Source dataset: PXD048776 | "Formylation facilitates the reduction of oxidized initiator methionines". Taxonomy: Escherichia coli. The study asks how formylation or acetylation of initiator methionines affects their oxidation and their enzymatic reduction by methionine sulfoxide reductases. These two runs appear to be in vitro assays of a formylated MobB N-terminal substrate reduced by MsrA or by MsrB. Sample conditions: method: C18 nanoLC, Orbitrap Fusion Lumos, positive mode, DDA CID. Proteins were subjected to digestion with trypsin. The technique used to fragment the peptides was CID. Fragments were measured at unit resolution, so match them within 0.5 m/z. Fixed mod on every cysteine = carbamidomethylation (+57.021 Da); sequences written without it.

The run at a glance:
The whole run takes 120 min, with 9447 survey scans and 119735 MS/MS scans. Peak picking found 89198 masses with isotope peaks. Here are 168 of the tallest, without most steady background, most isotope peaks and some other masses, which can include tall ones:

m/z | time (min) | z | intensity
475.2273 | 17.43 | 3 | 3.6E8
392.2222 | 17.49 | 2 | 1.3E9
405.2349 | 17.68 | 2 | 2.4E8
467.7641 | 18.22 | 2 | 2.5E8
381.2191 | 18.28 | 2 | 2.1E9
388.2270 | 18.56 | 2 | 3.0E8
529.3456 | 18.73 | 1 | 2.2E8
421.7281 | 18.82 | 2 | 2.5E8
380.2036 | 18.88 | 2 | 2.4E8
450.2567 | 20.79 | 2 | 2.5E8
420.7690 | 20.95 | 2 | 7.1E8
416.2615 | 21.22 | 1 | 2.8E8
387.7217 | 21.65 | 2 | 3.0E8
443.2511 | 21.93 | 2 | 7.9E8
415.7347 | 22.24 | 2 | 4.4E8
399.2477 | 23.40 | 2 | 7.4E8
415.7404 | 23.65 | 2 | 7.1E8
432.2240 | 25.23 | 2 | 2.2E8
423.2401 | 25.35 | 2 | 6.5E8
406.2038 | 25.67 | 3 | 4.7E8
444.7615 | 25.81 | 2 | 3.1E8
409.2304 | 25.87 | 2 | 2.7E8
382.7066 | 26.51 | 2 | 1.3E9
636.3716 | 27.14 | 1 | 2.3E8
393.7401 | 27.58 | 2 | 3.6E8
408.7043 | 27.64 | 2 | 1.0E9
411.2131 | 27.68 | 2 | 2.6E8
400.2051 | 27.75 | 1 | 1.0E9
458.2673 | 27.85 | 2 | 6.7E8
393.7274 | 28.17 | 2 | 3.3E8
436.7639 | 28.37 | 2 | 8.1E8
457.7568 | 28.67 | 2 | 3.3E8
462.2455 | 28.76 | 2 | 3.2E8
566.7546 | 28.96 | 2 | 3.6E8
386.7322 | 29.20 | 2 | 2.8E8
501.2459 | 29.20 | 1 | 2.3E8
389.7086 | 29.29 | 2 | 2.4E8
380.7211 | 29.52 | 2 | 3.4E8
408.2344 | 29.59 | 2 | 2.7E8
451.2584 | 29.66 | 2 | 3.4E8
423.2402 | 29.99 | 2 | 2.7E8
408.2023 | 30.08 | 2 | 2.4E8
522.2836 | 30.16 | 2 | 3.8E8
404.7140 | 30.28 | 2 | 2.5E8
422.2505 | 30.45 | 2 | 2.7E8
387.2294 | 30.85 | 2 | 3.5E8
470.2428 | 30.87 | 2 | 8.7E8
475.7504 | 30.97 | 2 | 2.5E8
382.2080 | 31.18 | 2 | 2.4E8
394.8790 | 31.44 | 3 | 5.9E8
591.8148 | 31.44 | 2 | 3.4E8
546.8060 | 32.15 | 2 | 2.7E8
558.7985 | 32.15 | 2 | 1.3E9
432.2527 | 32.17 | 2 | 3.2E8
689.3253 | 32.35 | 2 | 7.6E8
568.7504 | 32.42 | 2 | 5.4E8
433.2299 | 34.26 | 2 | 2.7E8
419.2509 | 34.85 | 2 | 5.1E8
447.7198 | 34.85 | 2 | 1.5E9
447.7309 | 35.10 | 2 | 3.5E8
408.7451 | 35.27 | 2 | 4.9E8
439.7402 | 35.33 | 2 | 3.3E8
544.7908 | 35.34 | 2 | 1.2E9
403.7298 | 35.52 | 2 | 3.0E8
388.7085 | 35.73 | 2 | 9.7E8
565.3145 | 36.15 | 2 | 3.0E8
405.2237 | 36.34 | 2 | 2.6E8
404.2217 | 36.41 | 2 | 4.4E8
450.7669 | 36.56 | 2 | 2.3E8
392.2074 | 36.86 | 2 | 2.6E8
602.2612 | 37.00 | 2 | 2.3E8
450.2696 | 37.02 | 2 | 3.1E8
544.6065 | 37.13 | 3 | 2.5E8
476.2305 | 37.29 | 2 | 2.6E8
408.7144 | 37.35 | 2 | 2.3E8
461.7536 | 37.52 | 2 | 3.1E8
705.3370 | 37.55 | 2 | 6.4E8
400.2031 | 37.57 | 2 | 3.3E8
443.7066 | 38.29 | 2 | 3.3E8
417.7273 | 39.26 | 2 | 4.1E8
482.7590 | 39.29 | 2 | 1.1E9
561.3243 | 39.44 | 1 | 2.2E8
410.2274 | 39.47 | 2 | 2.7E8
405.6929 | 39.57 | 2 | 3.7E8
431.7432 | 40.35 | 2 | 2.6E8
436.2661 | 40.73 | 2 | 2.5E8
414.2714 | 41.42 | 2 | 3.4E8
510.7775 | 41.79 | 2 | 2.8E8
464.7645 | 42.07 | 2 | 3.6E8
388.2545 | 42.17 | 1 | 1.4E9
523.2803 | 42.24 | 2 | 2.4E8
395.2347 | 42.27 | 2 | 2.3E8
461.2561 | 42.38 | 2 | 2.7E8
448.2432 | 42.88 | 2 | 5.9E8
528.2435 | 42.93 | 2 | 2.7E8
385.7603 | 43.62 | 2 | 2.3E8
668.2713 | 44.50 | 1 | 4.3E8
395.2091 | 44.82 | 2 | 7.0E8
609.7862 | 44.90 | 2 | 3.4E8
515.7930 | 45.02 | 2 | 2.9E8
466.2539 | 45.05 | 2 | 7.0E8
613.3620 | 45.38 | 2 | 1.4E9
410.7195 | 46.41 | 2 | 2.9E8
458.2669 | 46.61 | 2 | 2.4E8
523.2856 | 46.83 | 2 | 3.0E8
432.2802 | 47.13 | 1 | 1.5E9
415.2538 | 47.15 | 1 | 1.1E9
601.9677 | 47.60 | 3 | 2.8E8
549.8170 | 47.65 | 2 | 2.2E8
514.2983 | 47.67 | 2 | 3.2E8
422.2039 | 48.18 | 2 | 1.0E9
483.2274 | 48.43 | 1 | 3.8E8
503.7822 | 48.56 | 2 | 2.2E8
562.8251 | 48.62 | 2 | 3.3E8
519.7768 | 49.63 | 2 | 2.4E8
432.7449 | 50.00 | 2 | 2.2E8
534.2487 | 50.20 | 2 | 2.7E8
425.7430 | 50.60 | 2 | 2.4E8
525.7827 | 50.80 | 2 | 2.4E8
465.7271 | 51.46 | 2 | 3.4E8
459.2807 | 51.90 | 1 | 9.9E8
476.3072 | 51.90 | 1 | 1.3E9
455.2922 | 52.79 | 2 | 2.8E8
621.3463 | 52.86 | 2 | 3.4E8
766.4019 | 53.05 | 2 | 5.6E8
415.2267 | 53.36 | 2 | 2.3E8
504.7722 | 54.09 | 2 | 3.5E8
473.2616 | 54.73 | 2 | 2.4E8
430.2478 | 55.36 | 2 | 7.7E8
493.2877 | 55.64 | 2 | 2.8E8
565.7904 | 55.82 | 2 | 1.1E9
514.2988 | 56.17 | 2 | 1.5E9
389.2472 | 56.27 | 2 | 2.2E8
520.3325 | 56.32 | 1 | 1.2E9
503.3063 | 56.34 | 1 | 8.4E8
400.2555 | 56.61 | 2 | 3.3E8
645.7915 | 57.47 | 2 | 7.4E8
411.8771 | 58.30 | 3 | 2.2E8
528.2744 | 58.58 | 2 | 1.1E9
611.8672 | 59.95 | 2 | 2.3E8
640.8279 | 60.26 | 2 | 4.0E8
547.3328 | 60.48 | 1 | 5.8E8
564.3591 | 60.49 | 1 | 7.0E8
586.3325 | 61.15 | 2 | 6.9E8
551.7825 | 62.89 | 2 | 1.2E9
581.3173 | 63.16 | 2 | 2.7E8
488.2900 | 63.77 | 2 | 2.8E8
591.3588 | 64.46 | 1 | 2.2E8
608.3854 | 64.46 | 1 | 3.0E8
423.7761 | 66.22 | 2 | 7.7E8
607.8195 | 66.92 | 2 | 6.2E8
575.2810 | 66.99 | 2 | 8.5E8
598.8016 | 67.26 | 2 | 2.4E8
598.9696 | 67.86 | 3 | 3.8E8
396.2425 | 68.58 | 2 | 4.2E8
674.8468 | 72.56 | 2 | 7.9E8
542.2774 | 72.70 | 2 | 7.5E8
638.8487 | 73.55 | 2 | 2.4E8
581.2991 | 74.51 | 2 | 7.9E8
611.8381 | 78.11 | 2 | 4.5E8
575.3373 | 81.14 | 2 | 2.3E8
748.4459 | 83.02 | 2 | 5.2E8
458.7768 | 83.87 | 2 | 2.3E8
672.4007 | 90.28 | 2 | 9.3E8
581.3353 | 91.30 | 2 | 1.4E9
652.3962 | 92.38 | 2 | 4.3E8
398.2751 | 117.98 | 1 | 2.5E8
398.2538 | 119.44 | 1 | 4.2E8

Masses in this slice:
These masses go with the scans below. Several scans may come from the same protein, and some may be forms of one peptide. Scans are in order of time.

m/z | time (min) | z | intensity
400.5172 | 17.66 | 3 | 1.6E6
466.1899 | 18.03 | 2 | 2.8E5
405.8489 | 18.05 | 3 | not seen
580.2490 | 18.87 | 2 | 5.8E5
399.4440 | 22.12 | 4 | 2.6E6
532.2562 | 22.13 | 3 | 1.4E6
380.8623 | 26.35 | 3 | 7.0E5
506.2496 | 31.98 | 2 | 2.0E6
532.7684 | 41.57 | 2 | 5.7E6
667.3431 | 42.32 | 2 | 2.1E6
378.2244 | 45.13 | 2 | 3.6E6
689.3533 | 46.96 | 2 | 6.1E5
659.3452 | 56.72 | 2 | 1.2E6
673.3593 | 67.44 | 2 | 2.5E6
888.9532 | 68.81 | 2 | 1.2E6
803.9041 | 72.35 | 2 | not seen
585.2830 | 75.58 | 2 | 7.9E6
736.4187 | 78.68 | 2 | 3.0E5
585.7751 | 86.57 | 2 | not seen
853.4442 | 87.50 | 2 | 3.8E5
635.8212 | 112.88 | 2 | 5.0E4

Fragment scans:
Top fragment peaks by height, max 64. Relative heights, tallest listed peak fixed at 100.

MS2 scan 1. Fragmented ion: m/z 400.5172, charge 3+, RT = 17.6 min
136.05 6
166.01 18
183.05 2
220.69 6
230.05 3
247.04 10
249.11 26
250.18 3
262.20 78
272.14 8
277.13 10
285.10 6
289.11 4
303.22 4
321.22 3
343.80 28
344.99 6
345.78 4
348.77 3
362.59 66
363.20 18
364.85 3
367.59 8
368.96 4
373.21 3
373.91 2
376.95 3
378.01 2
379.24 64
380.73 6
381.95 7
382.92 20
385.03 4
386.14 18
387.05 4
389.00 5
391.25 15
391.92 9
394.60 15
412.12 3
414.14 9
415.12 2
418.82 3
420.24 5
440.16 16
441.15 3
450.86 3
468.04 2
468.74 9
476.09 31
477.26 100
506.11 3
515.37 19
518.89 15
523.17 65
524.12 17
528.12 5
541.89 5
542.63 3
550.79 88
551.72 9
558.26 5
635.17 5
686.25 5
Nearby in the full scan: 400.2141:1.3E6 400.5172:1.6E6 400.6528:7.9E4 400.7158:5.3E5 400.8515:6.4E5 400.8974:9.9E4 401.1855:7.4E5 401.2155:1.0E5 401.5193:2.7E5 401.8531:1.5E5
Explained peaks:
440.16	y3
289.11	y4^2
362.59	y5^2
420.24	y6^2
477.26	y7^2
550.79	y8^2
247.04	b2
476.09	b4
394.60	p-18^3
441.15	y3 isotope
Potential peptides:
1) VM[+15.9949]NDFHHQR - high
From: Transcription-repair-coupling factor (mfd, P30958)

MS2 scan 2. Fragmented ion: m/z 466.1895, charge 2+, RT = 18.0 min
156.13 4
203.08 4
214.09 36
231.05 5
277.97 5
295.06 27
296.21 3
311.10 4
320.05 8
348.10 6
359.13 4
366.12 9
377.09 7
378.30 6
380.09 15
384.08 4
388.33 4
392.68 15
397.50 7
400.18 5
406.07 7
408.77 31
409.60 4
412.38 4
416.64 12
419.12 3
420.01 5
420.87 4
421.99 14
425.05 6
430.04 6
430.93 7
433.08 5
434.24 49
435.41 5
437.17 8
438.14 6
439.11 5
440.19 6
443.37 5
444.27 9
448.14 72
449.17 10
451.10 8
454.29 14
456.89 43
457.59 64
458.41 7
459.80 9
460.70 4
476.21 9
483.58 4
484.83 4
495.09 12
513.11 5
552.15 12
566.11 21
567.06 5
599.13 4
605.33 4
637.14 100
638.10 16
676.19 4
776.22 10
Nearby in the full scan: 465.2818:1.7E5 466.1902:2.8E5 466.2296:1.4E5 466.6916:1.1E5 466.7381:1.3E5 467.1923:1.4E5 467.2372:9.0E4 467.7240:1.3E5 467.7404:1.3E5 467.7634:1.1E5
Explained peaks:
156.13	y1
380.09	y3
495.09	y4
566.11	y5
637.14	y6
392.68	y7^2
295.06	b2
366.12	b3
437.17	b4
552.15	b5
776.22	b7
348.10	b3-18
419.12	b4-18
457.59	p-18^2
567.06	y5 isotope
638.10	y6 isotope
Potential peptides:
1) FM[+15.9949]AADSHH - high
From: Sodium/proline symporter (putP, P07117)

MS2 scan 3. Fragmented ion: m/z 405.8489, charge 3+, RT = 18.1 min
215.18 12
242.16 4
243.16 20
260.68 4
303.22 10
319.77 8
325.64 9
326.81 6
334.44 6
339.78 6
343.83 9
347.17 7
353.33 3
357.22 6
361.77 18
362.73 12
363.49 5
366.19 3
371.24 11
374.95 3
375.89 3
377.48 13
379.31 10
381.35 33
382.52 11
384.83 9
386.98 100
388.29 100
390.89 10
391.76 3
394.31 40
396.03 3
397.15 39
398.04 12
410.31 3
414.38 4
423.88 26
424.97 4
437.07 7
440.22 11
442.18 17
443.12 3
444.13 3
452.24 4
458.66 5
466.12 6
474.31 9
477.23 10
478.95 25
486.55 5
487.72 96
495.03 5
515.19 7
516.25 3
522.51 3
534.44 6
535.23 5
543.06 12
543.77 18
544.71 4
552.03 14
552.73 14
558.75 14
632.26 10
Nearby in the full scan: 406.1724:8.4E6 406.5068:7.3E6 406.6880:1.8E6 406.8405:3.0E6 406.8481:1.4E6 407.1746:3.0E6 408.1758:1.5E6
Compared with scan 1, this peptide measures about 16.00 Da heavier. Recurring here: that scan's y3 and y7^2. Shifted by that mass, divided by the ion's charge: that scan's y8^2 to 558.75.
Explained peaks:
303.22	y2
440.22	y3
477.23	y7^2
558.75	y8^2
Potential peptides:
1) VM[+31.9898]NDFHHQR - fairly high
From: Transcription-repair-coupling factor (mfd, P30958)

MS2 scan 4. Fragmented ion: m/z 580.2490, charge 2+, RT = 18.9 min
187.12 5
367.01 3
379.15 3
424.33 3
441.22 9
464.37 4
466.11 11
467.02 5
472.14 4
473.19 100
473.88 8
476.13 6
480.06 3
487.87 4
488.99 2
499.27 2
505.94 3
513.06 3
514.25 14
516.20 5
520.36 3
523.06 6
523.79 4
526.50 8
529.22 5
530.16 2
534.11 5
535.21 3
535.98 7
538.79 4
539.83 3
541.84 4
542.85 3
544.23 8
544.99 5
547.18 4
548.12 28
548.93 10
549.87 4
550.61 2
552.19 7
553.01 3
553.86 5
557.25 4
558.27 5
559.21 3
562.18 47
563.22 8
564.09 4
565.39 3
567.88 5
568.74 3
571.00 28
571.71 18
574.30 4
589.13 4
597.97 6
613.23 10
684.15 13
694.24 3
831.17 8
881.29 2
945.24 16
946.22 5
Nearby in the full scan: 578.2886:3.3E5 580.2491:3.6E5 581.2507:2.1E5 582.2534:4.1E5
Explained peaks:
379.15	y3
466.11	y4
831.17	y7
945.24	y8
473.19	y8^2
694.24	b6
187.12	a2
571.00	p-18^2
946.22	y8 isotope
Potential peptides:
1) TLNM[+31.9898]AMSGM[+15.9949]R - fairly high
2) TLNMAM[+31.9898]SGM[+15.9949]R - very low
Localization is not certain.
From: Transcription-repair-coupling factor (mfd, P30958)

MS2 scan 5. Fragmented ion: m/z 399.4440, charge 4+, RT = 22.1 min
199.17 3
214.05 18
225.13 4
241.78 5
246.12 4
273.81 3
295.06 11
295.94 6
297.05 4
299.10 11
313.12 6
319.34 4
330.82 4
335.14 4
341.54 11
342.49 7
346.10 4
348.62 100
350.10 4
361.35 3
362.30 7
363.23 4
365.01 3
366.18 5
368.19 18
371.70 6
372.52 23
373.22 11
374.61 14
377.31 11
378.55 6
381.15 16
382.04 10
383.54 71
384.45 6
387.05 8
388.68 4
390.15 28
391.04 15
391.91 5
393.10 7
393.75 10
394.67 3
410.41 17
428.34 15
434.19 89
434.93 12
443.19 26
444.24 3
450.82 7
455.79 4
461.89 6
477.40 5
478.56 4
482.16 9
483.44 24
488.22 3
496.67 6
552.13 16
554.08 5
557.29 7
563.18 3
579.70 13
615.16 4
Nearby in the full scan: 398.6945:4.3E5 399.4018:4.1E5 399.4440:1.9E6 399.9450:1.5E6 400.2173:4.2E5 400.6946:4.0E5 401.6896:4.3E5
Explained peaks:
246.12	y2
482.16	y4
410.41	y7^2
348.62	y9^3
579.70	y10^2
387.05	y10^3
434.19	y12^3
483.44	y13^3
295.06	b2
552.13	b5
Potential peptides:
1) FM[+15.9949]AADSHHSIVHAR - high
From: Sodium/proline symporter (putP, P07117)

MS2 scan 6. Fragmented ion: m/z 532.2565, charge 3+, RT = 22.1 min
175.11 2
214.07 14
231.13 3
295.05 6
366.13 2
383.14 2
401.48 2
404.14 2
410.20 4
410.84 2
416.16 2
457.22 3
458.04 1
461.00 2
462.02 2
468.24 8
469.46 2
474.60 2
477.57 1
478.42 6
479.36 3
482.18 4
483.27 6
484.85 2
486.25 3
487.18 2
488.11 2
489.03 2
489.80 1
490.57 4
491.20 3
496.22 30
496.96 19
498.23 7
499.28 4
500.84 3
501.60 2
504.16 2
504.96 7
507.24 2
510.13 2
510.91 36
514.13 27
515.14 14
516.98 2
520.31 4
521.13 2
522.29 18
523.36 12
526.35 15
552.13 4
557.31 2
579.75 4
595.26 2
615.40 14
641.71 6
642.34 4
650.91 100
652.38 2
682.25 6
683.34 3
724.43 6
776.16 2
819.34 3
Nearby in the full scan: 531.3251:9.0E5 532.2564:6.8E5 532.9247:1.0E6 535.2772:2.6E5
Same neutral mass as scan 5, at another charge and at about the same time. The peaks in common include that scan's b2, b5, y4, y7^2 and y10^2.
Explained peaks:
383.14	y3
482.18	y4
682.25	y6
819.34	y7
410.20	y7^2
522.29	y9^2
579.75	y10^2
615.40	y11^2
650.91	y12^2
724.43	y13^2
295.05	b2
552.13	b5
457.22	b8^2
500.84	b9^2
526.35	p-18^3
683.34	y6 isotope
Potential peptides:
1) FM[+15.9949]AADSHHSIVHAR - high
From: Sodium/proline symporter (putP, P07117)

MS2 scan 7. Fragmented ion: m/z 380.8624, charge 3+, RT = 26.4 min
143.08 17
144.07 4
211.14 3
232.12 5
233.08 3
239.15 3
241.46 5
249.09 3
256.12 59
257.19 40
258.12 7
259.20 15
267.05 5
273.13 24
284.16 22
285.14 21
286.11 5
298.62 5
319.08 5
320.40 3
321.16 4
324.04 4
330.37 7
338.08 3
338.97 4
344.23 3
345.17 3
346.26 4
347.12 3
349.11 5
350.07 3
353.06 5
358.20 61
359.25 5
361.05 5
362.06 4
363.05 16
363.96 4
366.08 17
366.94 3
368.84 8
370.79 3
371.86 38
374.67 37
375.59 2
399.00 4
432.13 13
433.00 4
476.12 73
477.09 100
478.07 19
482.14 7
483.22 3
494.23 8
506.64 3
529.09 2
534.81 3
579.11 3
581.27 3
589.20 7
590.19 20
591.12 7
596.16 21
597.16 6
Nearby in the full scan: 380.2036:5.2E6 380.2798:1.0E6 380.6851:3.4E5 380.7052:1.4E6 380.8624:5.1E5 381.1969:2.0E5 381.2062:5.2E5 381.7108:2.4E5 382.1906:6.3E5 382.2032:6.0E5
Explained peaks:
319.08	y3
482.14	y4
596.16	y5
432.13	b4
273.13	b5^2
433.00	b4 isotope
597.16	y5 isotope
Potential peptides:
1) KGM[+15.9949]VLNYN[+0.9840]GK - medium
From: Elongation factor P-like protein (yeiP, P0A6P0), if the peptide is right

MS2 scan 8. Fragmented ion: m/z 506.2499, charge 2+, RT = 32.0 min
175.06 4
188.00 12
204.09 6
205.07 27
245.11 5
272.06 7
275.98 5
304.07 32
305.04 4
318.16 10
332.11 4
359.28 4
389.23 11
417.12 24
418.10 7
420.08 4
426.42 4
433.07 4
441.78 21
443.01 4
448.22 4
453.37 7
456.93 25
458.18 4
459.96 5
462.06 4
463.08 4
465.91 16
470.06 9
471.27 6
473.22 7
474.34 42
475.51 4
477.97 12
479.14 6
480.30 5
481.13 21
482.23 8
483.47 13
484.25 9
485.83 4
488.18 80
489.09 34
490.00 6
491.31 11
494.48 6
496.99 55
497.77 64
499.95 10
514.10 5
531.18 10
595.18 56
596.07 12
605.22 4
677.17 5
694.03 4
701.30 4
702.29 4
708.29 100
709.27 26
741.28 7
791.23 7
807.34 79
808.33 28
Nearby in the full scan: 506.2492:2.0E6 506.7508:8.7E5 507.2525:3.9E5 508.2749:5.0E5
Explained peaks:
204.09	y2
318.16	y3
481.13	y4
595.18	y5
708.29	y6
807.34	y7
477.97	y8^2
205.07	b2
304.07	b3
417.12	b4
531.18	b5
808.33	b7
188.00	b2-17
514.10	b5-17
677.17	b6-17
791.23	b7-17
275.98	a3
496.99	p-18^2
418.10	b4 isotope
482.23	y4 isotope
596.07	y5 isotope
709.27	y6 isotope
Potential peptides:
1) GM[+15.9949]VLNYNGK - high
From: Elongation factor P-like protein (yeiP, P0A6P0)

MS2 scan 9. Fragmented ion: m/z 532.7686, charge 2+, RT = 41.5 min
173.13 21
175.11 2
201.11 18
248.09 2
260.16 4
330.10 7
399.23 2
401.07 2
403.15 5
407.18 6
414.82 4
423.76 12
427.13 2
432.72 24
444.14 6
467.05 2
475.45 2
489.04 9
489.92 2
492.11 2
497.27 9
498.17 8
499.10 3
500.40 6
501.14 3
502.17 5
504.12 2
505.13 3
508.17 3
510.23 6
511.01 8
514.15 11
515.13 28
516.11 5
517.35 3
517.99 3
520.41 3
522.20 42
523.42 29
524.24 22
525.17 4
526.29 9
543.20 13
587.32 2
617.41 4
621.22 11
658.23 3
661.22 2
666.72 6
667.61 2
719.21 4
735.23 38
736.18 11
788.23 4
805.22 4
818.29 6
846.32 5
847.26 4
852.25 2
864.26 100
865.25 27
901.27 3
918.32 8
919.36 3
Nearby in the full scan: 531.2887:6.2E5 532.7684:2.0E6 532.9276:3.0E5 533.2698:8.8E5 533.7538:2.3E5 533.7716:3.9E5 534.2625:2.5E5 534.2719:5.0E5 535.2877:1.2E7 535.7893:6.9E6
Explained peaks:
260.16	y2
407.18	y3
522.20	y4
621.22	y5
735.23	y6
864.26	y7
432.72	y7^2
489.04	y8^2
201.11	b2
330.10	b3
444.14	b4
543.20	b5
658.23	b6
805.22	b7
918.32	b8
504.12	y4-18
505.13	y4-17
846.32	y7-18
423.76	y7-18^2
427.13	b4-17
788.23	b7-17
901.27	b8-17
173.13	a2
736.18	y6 isotope
865.25	y7 isotope
919.36	b8 isotope
Potential peptides:
1) SIENVDM[+15.9949]LK - high
From: Sodium/proline symporter (putP, P07117)

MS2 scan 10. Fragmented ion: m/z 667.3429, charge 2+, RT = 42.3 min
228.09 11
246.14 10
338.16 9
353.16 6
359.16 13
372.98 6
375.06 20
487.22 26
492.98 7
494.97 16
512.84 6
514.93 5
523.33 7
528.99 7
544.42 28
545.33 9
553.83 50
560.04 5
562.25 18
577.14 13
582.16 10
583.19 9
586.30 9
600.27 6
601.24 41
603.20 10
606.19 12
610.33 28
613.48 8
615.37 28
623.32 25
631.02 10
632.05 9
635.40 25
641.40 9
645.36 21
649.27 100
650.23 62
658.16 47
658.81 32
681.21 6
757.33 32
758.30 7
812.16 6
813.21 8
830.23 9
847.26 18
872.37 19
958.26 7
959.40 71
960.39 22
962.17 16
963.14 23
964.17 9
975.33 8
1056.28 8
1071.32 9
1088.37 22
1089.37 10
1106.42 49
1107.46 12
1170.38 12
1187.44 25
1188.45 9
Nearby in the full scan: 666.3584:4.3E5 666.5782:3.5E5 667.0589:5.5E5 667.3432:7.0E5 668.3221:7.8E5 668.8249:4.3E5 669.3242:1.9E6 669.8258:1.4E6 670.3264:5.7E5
Explained peaks:
246.14	y2
359.16	y3
487.22	y4
586.30	y5
757.33	y7
872.37	y8
959.40	y9
1106.42	y10
553.83	y10^2
610.33	y11^2
375.06	b3
577.14	b5
847.26	b8
975.33	b9
1088.37	b10
1187.44	b11
601.24	y11-18^2
560.04	b5-17
830.23	b8-17
958.26	b9-17
1071.32	b10-17
1170.38	b11-17
606.19	a6
228.09	b2 or y2-18
658.16	p-18^2
758.30	y7 isotope
960.39	y9 isotope
1107.46	y10 isotope
1188.45	b11 isotope
Potential peptides:
1) NLM[+15.9949]SDGNVQIVK - high
From: Protein YdhQ (ydhQ, P77552)

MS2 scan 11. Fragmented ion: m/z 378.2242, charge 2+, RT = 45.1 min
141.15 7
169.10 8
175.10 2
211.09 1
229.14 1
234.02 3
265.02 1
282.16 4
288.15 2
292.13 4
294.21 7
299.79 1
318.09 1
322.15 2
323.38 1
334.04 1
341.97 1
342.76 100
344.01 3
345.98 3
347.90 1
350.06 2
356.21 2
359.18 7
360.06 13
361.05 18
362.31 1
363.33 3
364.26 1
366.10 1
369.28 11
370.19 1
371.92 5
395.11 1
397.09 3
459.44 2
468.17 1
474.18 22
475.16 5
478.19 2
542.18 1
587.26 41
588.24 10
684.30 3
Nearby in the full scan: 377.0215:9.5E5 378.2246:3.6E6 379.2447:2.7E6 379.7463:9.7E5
Explained peaks:
359.18	y3
474.18	y4
587.26	y5
294.21	y5^2
684.30	y6
342.76	y6^2
169.10	b2
282.16	b3
397.09	b4
141.15	a2
369.28	p-18^2
475.16	y4 isotope
588.24	y5 isotope
Potential peptides:
1) APLDALR - high
From: Transcription-repair-coupling factor (mfd, P30958)

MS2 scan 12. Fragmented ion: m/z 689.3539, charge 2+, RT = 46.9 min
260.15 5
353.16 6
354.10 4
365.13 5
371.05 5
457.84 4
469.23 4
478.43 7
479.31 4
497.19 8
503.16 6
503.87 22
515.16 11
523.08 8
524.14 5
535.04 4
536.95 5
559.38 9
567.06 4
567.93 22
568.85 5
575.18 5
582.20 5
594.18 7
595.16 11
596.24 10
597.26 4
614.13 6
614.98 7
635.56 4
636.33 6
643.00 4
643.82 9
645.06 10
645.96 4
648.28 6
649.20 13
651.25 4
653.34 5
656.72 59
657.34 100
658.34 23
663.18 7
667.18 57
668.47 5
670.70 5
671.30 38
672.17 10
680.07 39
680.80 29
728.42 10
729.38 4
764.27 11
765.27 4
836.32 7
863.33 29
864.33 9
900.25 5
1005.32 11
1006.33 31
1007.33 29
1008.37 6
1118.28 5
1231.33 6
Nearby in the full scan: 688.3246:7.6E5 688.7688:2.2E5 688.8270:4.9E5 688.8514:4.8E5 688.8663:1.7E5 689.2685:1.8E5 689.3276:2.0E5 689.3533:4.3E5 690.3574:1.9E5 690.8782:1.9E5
Explained peaks:
260.15	y2
535.04	y4
663.18	y6
764.27	y7
863.33	y8
515.16	b5
614.13	b6
900.25	b10
1118.28	b11
1231.33	b12
497.19	b5-18
680.07	p-18^2
765.27	y7 isotope
864.33	y8 isotope
Potential peptides:
1) AENTVVTGAGW[+31.9898]LK - fairly high
From: Protein YdhQ (ydhQ, P77552)

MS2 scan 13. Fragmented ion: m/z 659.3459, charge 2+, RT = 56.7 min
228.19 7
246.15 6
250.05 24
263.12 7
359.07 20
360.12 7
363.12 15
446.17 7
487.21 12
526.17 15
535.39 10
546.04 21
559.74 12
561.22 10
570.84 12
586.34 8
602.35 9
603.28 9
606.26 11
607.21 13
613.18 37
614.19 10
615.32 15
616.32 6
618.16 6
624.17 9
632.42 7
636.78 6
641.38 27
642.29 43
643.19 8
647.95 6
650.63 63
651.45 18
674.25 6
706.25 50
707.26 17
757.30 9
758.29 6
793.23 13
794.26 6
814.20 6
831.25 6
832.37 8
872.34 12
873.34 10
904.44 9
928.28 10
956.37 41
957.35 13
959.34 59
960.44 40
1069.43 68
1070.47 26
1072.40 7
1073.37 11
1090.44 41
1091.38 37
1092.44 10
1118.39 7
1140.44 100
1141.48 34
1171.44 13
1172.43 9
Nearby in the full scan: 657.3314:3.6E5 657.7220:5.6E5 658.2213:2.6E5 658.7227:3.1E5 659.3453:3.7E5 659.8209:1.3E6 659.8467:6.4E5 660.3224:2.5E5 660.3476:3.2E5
Compared with scan 10, this peptide measures about 15.99 Da lighter. Recurring here: scan 10's y2, y4, y5, y7 and y8. Shifted by that mass, divided by the ion's charge: that scan's b5 to 561.22, b8 to 831.25, b11 to 1171.44, y10 to 1090.44, y11^2 to 602.35.
Explained peaks:
246.15	y2
487.21	y4
586.34	y5
757.30	y7
872.34	y8
1090.44	y10
602.35	y11^2
446.17	b4
561.22	b5
618.16	b6
831.25	b8
1171.44	b11
814.20	b8-17
359.07	b3 or y3
959.34	y9 or b9
650.63	p-18^2
1172.43	b11 isotope
Potential peptides:
1) NLMSDGNVQIVK - high
From: Protein YdhQ (ydhQ, P77552)

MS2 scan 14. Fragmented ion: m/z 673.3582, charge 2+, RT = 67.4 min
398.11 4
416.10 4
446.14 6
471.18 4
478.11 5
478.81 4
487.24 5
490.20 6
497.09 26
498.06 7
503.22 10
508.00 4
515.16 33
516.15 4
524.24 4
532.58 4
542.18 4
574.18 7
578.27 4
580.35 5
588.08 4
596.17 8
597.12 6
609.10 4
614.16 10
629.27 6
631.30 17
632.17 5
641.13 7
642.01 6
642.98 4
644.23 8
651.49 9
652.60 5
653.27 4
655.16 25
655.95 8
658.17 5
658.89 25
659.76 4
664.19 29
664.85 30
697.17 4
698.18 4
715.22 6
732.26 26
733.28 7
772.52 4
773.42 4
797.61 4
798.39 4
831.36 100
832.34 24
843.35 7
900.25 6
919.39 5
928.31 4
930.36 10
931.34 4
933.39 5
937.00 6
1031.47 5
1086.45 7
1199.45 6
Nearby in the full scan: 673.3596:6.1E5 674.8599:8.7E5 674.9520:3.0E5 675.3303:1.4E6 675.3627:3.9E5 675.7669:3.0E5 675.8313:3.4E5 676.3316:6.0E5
Compared with scan 12, the neutral mass is about 31.99 Da lighter. Shared peaks include that scan's b5, b6 and b10. Moved by the same mass: scan 12's b11 to 1086.45, b12 to 1199.45, y4 to 503.22, y6 to 631.30, y7 to 732.26.
Explained peaks:
446.14	y3
503.22	y4
574.18	y5
631.30	y6
732.26	y7
831.36	y8
930.36	y9
1031.47	y10
416.10	b4
515.16	b5
614.16	b6
715.22	b7
843.35	b9
900.25	b10
1086.45	b11
1199.45	b12
398.11	b4-18
497.09	b5-18
596.17	b6-18
697.17	b7-18
487.24	a5
664.19	p-18^2
632.17	y6 isotope
733.28	y7 isotope
832.34	y8 isotope
931.34	y9 isotope
Potential peptides:
1) AENTVVTGAGWLK - high
From: Protein YdhQ (ydhQ, P77552)

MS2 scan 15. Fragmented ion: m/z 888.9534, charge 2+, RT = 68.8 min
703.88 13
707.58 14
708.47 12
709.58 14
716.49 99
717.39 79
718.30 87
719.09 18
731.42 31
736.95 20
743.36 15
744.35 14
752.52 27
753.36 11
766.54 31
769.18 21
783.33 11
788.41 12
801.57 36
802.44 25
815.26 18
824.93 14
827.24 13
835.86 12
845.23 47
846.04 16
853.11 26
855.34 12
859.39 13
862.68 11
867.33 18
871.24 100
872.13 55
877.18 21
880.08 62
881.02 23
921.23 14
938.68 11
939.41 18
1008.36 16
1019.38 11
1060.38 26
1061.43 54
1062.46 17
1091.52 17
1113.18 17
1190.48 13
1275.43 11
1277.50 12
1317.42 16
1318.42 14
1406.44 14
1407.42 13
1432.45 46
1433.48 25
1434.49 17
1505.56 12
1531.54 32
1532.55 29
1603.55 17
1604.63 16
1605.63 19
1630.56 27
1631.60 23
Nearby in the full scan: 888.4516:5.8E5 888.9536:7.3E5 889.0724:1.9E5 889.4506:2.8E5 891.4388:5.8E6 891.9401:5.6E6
Explained peaks:
1019.38	b10
1190.48	b12
Potential peptides:
1) GSDAKNLMSDGNVQIVK as its M+1 isotope - very low
From: Protein YdhQ (ydhQ, P77552), if the peptide is right

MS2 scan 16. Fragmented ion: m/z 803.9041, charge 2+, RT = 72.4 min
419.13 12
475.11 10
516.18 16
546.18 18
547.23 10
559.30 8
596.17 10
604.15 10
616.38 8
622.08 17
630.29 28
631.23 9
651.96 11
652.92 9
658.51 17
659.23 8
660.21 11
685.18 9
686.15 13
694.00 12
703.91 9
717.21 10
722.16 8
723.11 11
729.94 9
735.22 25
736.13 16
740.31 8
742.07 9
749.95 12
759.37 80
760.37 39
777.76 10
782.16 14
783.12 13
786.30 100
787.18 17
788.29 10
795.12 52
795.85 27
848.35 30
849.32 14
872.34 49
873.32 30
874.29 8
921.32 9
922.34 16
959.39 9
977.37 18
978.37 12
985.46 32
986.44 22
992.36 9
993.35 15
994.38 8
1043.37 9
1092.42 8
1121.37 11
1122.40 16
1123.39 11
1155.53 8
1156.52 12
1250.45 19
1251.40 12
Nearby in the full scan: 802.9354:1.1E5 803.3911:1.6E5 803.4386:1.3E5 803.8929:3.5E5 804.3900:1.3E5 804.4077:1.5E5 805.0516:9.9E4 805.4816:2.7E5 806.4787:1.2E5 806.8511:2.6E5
Explained peaks:
516.18	y5
630.29	y6
759.37	y7
872.34	y8
985.46	y9
1155.53	y11
694.00	y13^2
622.08	b6
735.22	b7
848.35	b8
977.37	b9
604.15	b6-18
717.21	b7-18
959.39	b9-18
795.12	p-18^2
631.23	y6 isotope
760.37	y7 isotope
849.32	b8 isotope
873.32	y8 isotope
978.37	b9 isotope
986.44	y9 isotope
Potential peptides:
1) GYACGLLLENGGNLR - high
From: Protein YdhQ (ydhQ, P77552)

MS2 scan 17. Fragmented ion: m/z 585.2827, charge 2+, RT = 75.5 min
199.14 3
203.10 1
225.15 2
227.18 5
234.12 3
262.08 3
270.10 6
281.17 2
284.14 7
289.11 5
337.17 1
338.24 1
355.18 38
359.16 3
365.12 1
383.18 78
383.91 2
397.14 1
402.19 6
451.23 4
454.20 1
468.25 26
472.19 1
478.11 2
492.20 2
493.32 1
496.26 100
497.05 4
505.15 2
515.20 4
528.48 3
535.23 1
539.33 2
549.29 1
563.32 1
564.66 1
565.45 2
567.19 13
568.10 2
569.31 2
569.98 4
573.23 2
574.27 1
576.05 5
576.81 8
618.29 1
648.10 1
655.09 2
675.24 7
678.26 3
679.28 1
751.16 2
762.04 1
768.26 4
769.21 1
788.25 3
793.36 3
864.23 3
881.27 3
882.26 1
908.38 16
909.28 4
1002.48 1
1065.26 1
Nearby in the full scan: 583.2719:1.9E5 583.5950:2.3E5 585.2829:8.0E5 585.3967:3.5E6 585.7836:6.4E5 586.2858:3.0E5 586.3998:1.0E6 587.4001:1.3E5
Explained peaks:
289.11	y3
402.19	y4
515.20	y5
678.26	y6
793.36	y7
908.38	y8
262.08	b2
492.20	b4
655.09	b5
768.26	b6
881.27	b7
359.16	b3-18
864.23	b7-17
234.12	a2
679.28	y6 isotope
769.21	b6 isotope
882.26	b7 isotope
909.28	y8 isotope
Potential peptides:
1) NFDDYILGGR - fairly high
From: Sodium/proline symporter (putP, P07117)

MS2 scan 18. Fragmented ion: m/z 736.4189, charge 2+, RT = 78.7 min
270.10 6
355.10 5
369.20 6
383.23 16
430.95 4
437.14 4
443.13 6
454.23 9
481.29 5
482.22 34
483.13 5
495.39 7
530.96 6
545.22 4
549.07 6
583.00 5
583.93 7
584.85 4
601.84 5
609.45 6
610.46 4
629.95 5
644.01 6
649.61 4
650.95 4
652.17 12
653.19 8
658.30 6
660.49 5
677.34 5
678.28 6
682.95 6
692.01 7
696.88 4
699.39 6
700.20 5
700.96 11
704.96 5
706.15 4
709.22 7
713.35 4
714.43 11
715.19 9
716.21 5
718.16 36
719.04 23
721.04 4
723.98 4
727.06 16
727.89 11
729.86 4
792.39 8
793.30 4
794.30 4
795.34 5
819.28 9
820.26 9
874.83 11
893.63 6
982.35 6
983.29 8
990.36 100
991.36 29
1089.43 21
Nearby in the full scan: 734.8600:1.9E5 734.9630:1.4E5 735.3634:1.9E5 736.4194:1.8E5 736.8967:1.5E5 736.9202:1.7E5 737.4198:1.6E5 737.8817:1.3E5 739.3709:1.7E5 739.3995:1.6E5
Explained peaks:
990.36	y8
1089.43	y9
545.22	y9^2
658.30	y11^2
270.10	b3
383.23	b4
482.22	b5
678.28	b7
792.39	b8
355.10	a4
454.23	a5
483.13	b5 isotope
793.30	b8 isotope
991.36	y8 isotope
Potential peptides:
1) GVLIVPVNTLM[+31.9898]QR - fairly high
From: Transcription-repair-coupling factor (mfd, P30958)

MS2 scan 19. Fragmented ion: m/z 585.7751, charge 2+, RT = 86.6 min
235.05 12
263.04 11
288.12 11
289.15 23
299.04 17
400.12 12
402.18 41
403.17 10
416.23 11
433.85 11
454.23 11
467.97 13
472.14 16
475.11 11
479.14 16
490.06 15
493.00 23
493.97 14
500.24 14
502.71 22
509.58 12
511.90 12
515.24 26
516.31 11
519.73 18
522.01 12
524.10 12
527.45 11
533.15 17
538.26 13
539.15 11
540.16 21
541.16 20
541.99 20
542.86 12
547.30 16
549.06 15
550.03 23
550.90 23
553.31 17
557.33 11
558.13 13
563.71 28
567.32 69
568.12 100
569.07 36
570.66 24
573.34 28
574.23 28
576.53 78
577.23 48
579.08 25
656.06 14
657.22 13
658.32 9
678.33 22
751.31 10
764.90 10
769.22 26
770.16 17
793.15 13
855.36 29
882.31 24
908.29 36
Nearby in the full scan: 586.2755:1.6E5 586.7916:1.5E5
Against scan 17, this peptide measures about 0.98 Da heavier. Recurring here: scan 17's y3, y4, y5, y6 and y8.
Explained peaks:
289.15	y3
402.18	y4
515.24	y5
678.33	y6
908.29	y8
263.04	b2
493.00	b4
656.06	b5
769.22	b6
882.31	b7
475.11	b4-18
235.05	a2
576.53	p-18^2
403.17	y4 isotope
516.31	y5 isotope
770.16	b6 isotope
Potential peptides:
1) N[+0.9840]FDDYILGGR - high
From: Sodium/proline symporter (putP, P07117)

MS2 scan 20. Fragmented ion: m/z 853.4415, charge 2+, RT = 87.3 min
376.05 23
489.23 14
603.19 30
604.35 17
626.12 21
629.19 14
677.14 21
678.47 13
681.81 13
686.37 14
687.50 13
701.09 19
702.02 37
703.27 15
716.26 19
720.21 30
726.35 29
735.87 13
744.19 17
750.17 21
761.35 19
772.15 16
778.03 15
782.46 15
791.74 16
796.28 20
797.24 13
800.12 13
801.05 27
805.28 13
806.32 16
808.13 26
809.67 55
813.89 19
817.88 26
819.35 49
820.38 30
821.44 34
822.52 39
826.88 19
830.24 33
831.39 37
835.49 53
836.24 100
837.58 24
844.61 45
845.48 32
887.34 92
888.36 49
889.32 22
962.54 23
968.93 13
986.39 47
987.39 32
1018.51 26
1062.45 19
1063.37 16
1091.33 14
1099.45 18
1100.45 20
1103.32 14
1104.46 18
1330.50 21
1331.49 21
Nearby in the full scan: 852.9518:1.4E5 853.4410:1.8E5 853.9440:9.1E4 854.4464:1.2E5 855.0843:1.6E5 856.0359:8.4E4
Explained peaks:
376.05	y4
489.23	y5
603.19	y6
716.26	y7
830.24	y8
887.34	y9
986.39	y10
1099.45	y11
720.21	b7
819.35	b8
1103.32	b11
1330.50	b13
844.61	p-18^2
820.38	b8 isotope
888.36	y9 isotope
987.39	y10 isotope
1331.49	b13 isotope
Potential peptides:
1) GDSVTFIVGNINLN[+0.9840]GGK - fairly high
From: Protein YdhQ (ydhQ, P77552)

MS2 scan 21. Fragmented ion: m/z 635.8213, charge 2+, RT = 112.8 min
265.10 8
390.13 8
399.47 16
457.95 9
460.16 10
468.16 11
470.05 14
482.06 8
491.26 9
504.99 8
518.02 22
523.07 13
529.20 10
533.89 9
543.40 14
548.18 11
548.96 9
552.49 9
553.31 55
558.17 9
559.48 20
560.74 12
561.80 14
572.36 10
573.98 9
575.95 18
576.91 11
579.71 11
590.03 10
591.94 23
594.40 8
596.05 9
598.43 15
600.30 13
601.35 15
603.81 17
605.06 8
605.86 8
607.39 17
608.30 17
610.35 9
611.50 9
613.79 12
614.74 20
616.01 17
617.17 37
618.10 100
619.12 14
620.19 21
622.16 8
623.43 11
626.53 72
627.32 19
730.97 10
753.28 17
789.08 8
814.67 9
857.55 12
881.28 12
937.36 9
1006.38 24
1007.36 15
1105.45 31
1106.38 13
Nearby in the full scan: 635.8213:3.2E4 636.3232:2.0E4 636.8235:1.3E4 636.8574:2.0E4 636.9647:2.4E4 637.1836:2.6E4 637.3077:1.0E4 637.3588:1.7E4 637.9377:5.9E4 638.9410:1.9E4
Explained peaks:
265.10	y2
518.02	y5
881.28	y8
390.13	b3
491.26	b4
753.28	b6
1006.38	b9
1105.45	b10
620.19	b5-18
626.53	p-18^2
1007.36	b9 isotope
1106.38	b10 isotope
Potential peptides:
1) FLETFDGPVVF - fairly high
From: Transcription-repair-coupling factor (mfd, P30958)

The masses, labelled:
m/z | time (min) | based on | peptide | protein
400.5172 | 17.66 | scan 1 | VM[+15.9949]NDFHHQR | mfd
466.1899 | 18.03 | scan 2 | FM[+15.9949]AADSHH | putP
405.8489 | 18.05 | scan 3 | VM[+31.9898]NDFHHQR | mfd
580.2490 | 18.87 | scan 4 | TLNM[+31.9898]AMSGM[+15.9949]R (site uncertain) | mfd
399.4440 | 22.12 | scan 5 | FM[+15.9949]AADSHHSIVHAR | putP
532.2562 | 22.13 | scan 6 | FM[+15.9949]AADSHHSIVHAR | putP
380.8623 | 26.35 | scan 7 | KGM[+15.9949]VLNYN[+0.9840]GK (uncertain) | yeiP, if the peptide is right
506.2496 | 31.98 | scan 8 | GM[+15.9949]VLNYNGK | yeiP
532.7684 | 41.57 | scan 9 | SIENVDM[+15.9949]LK | putP
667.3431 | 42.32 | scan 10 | NLM[+15.9949]SDGNVQIVK | ydhQ
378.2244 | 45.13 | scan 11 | APLDALR | mfd
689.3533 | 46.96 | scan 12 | AENTVVTGAGW[+31.9898]LK | ydhQ
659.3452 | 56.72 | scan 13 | NLMSDGNVQIVK | ydhQ
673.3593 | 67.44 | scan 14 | AENTVVTGAGWLK | ydhQ
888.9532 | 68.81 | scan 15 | GSDAKNLMSDGNVQIVK as its M+1 isotope (only a guess) | ydhQ, if the peptide is right
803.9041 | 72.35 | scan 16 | GYACGLLLENGGNLR | ydhQ
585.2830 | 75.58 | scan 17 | NFDDYILGGR | putP
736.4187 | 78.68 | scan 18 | GVLIVPVNTLM[+31.9898]QR | mfd
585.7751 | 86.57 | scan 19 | N[+0.9840]FDDYILGGR | putP
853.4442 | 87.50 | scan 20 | GDSVTFIVGNINLN[+0.9840]GGK | ydhQ
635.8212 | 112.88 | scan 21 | FLETFDGPVVF | mfd

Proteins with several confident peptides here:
- Scans 1, 3, 4, 11, 18 and 21: 5 peptides of Transcription-repair-coupling factor (mfd, P30958). These scans cover residues 104-116, 369-375, 377-387, 762-771 and 853-861 of its 1148 residues.
- Scans 2, 5, 6, 9, 17 and 19: 4 peptides of Sodium/proline symporter (putP, P07117). These scans cover residues 31-40, 223-231 and 258-271 of its 502 residues.
- Scans 10, 12, 13, 14, 16 and 20: 4 peptides of Protein YdhQ (ydhQ, P77552). These scans cover residues 7-18, 41-53, 112-126 and 322-338 of its 418 residues. Scan 15 may belong here too.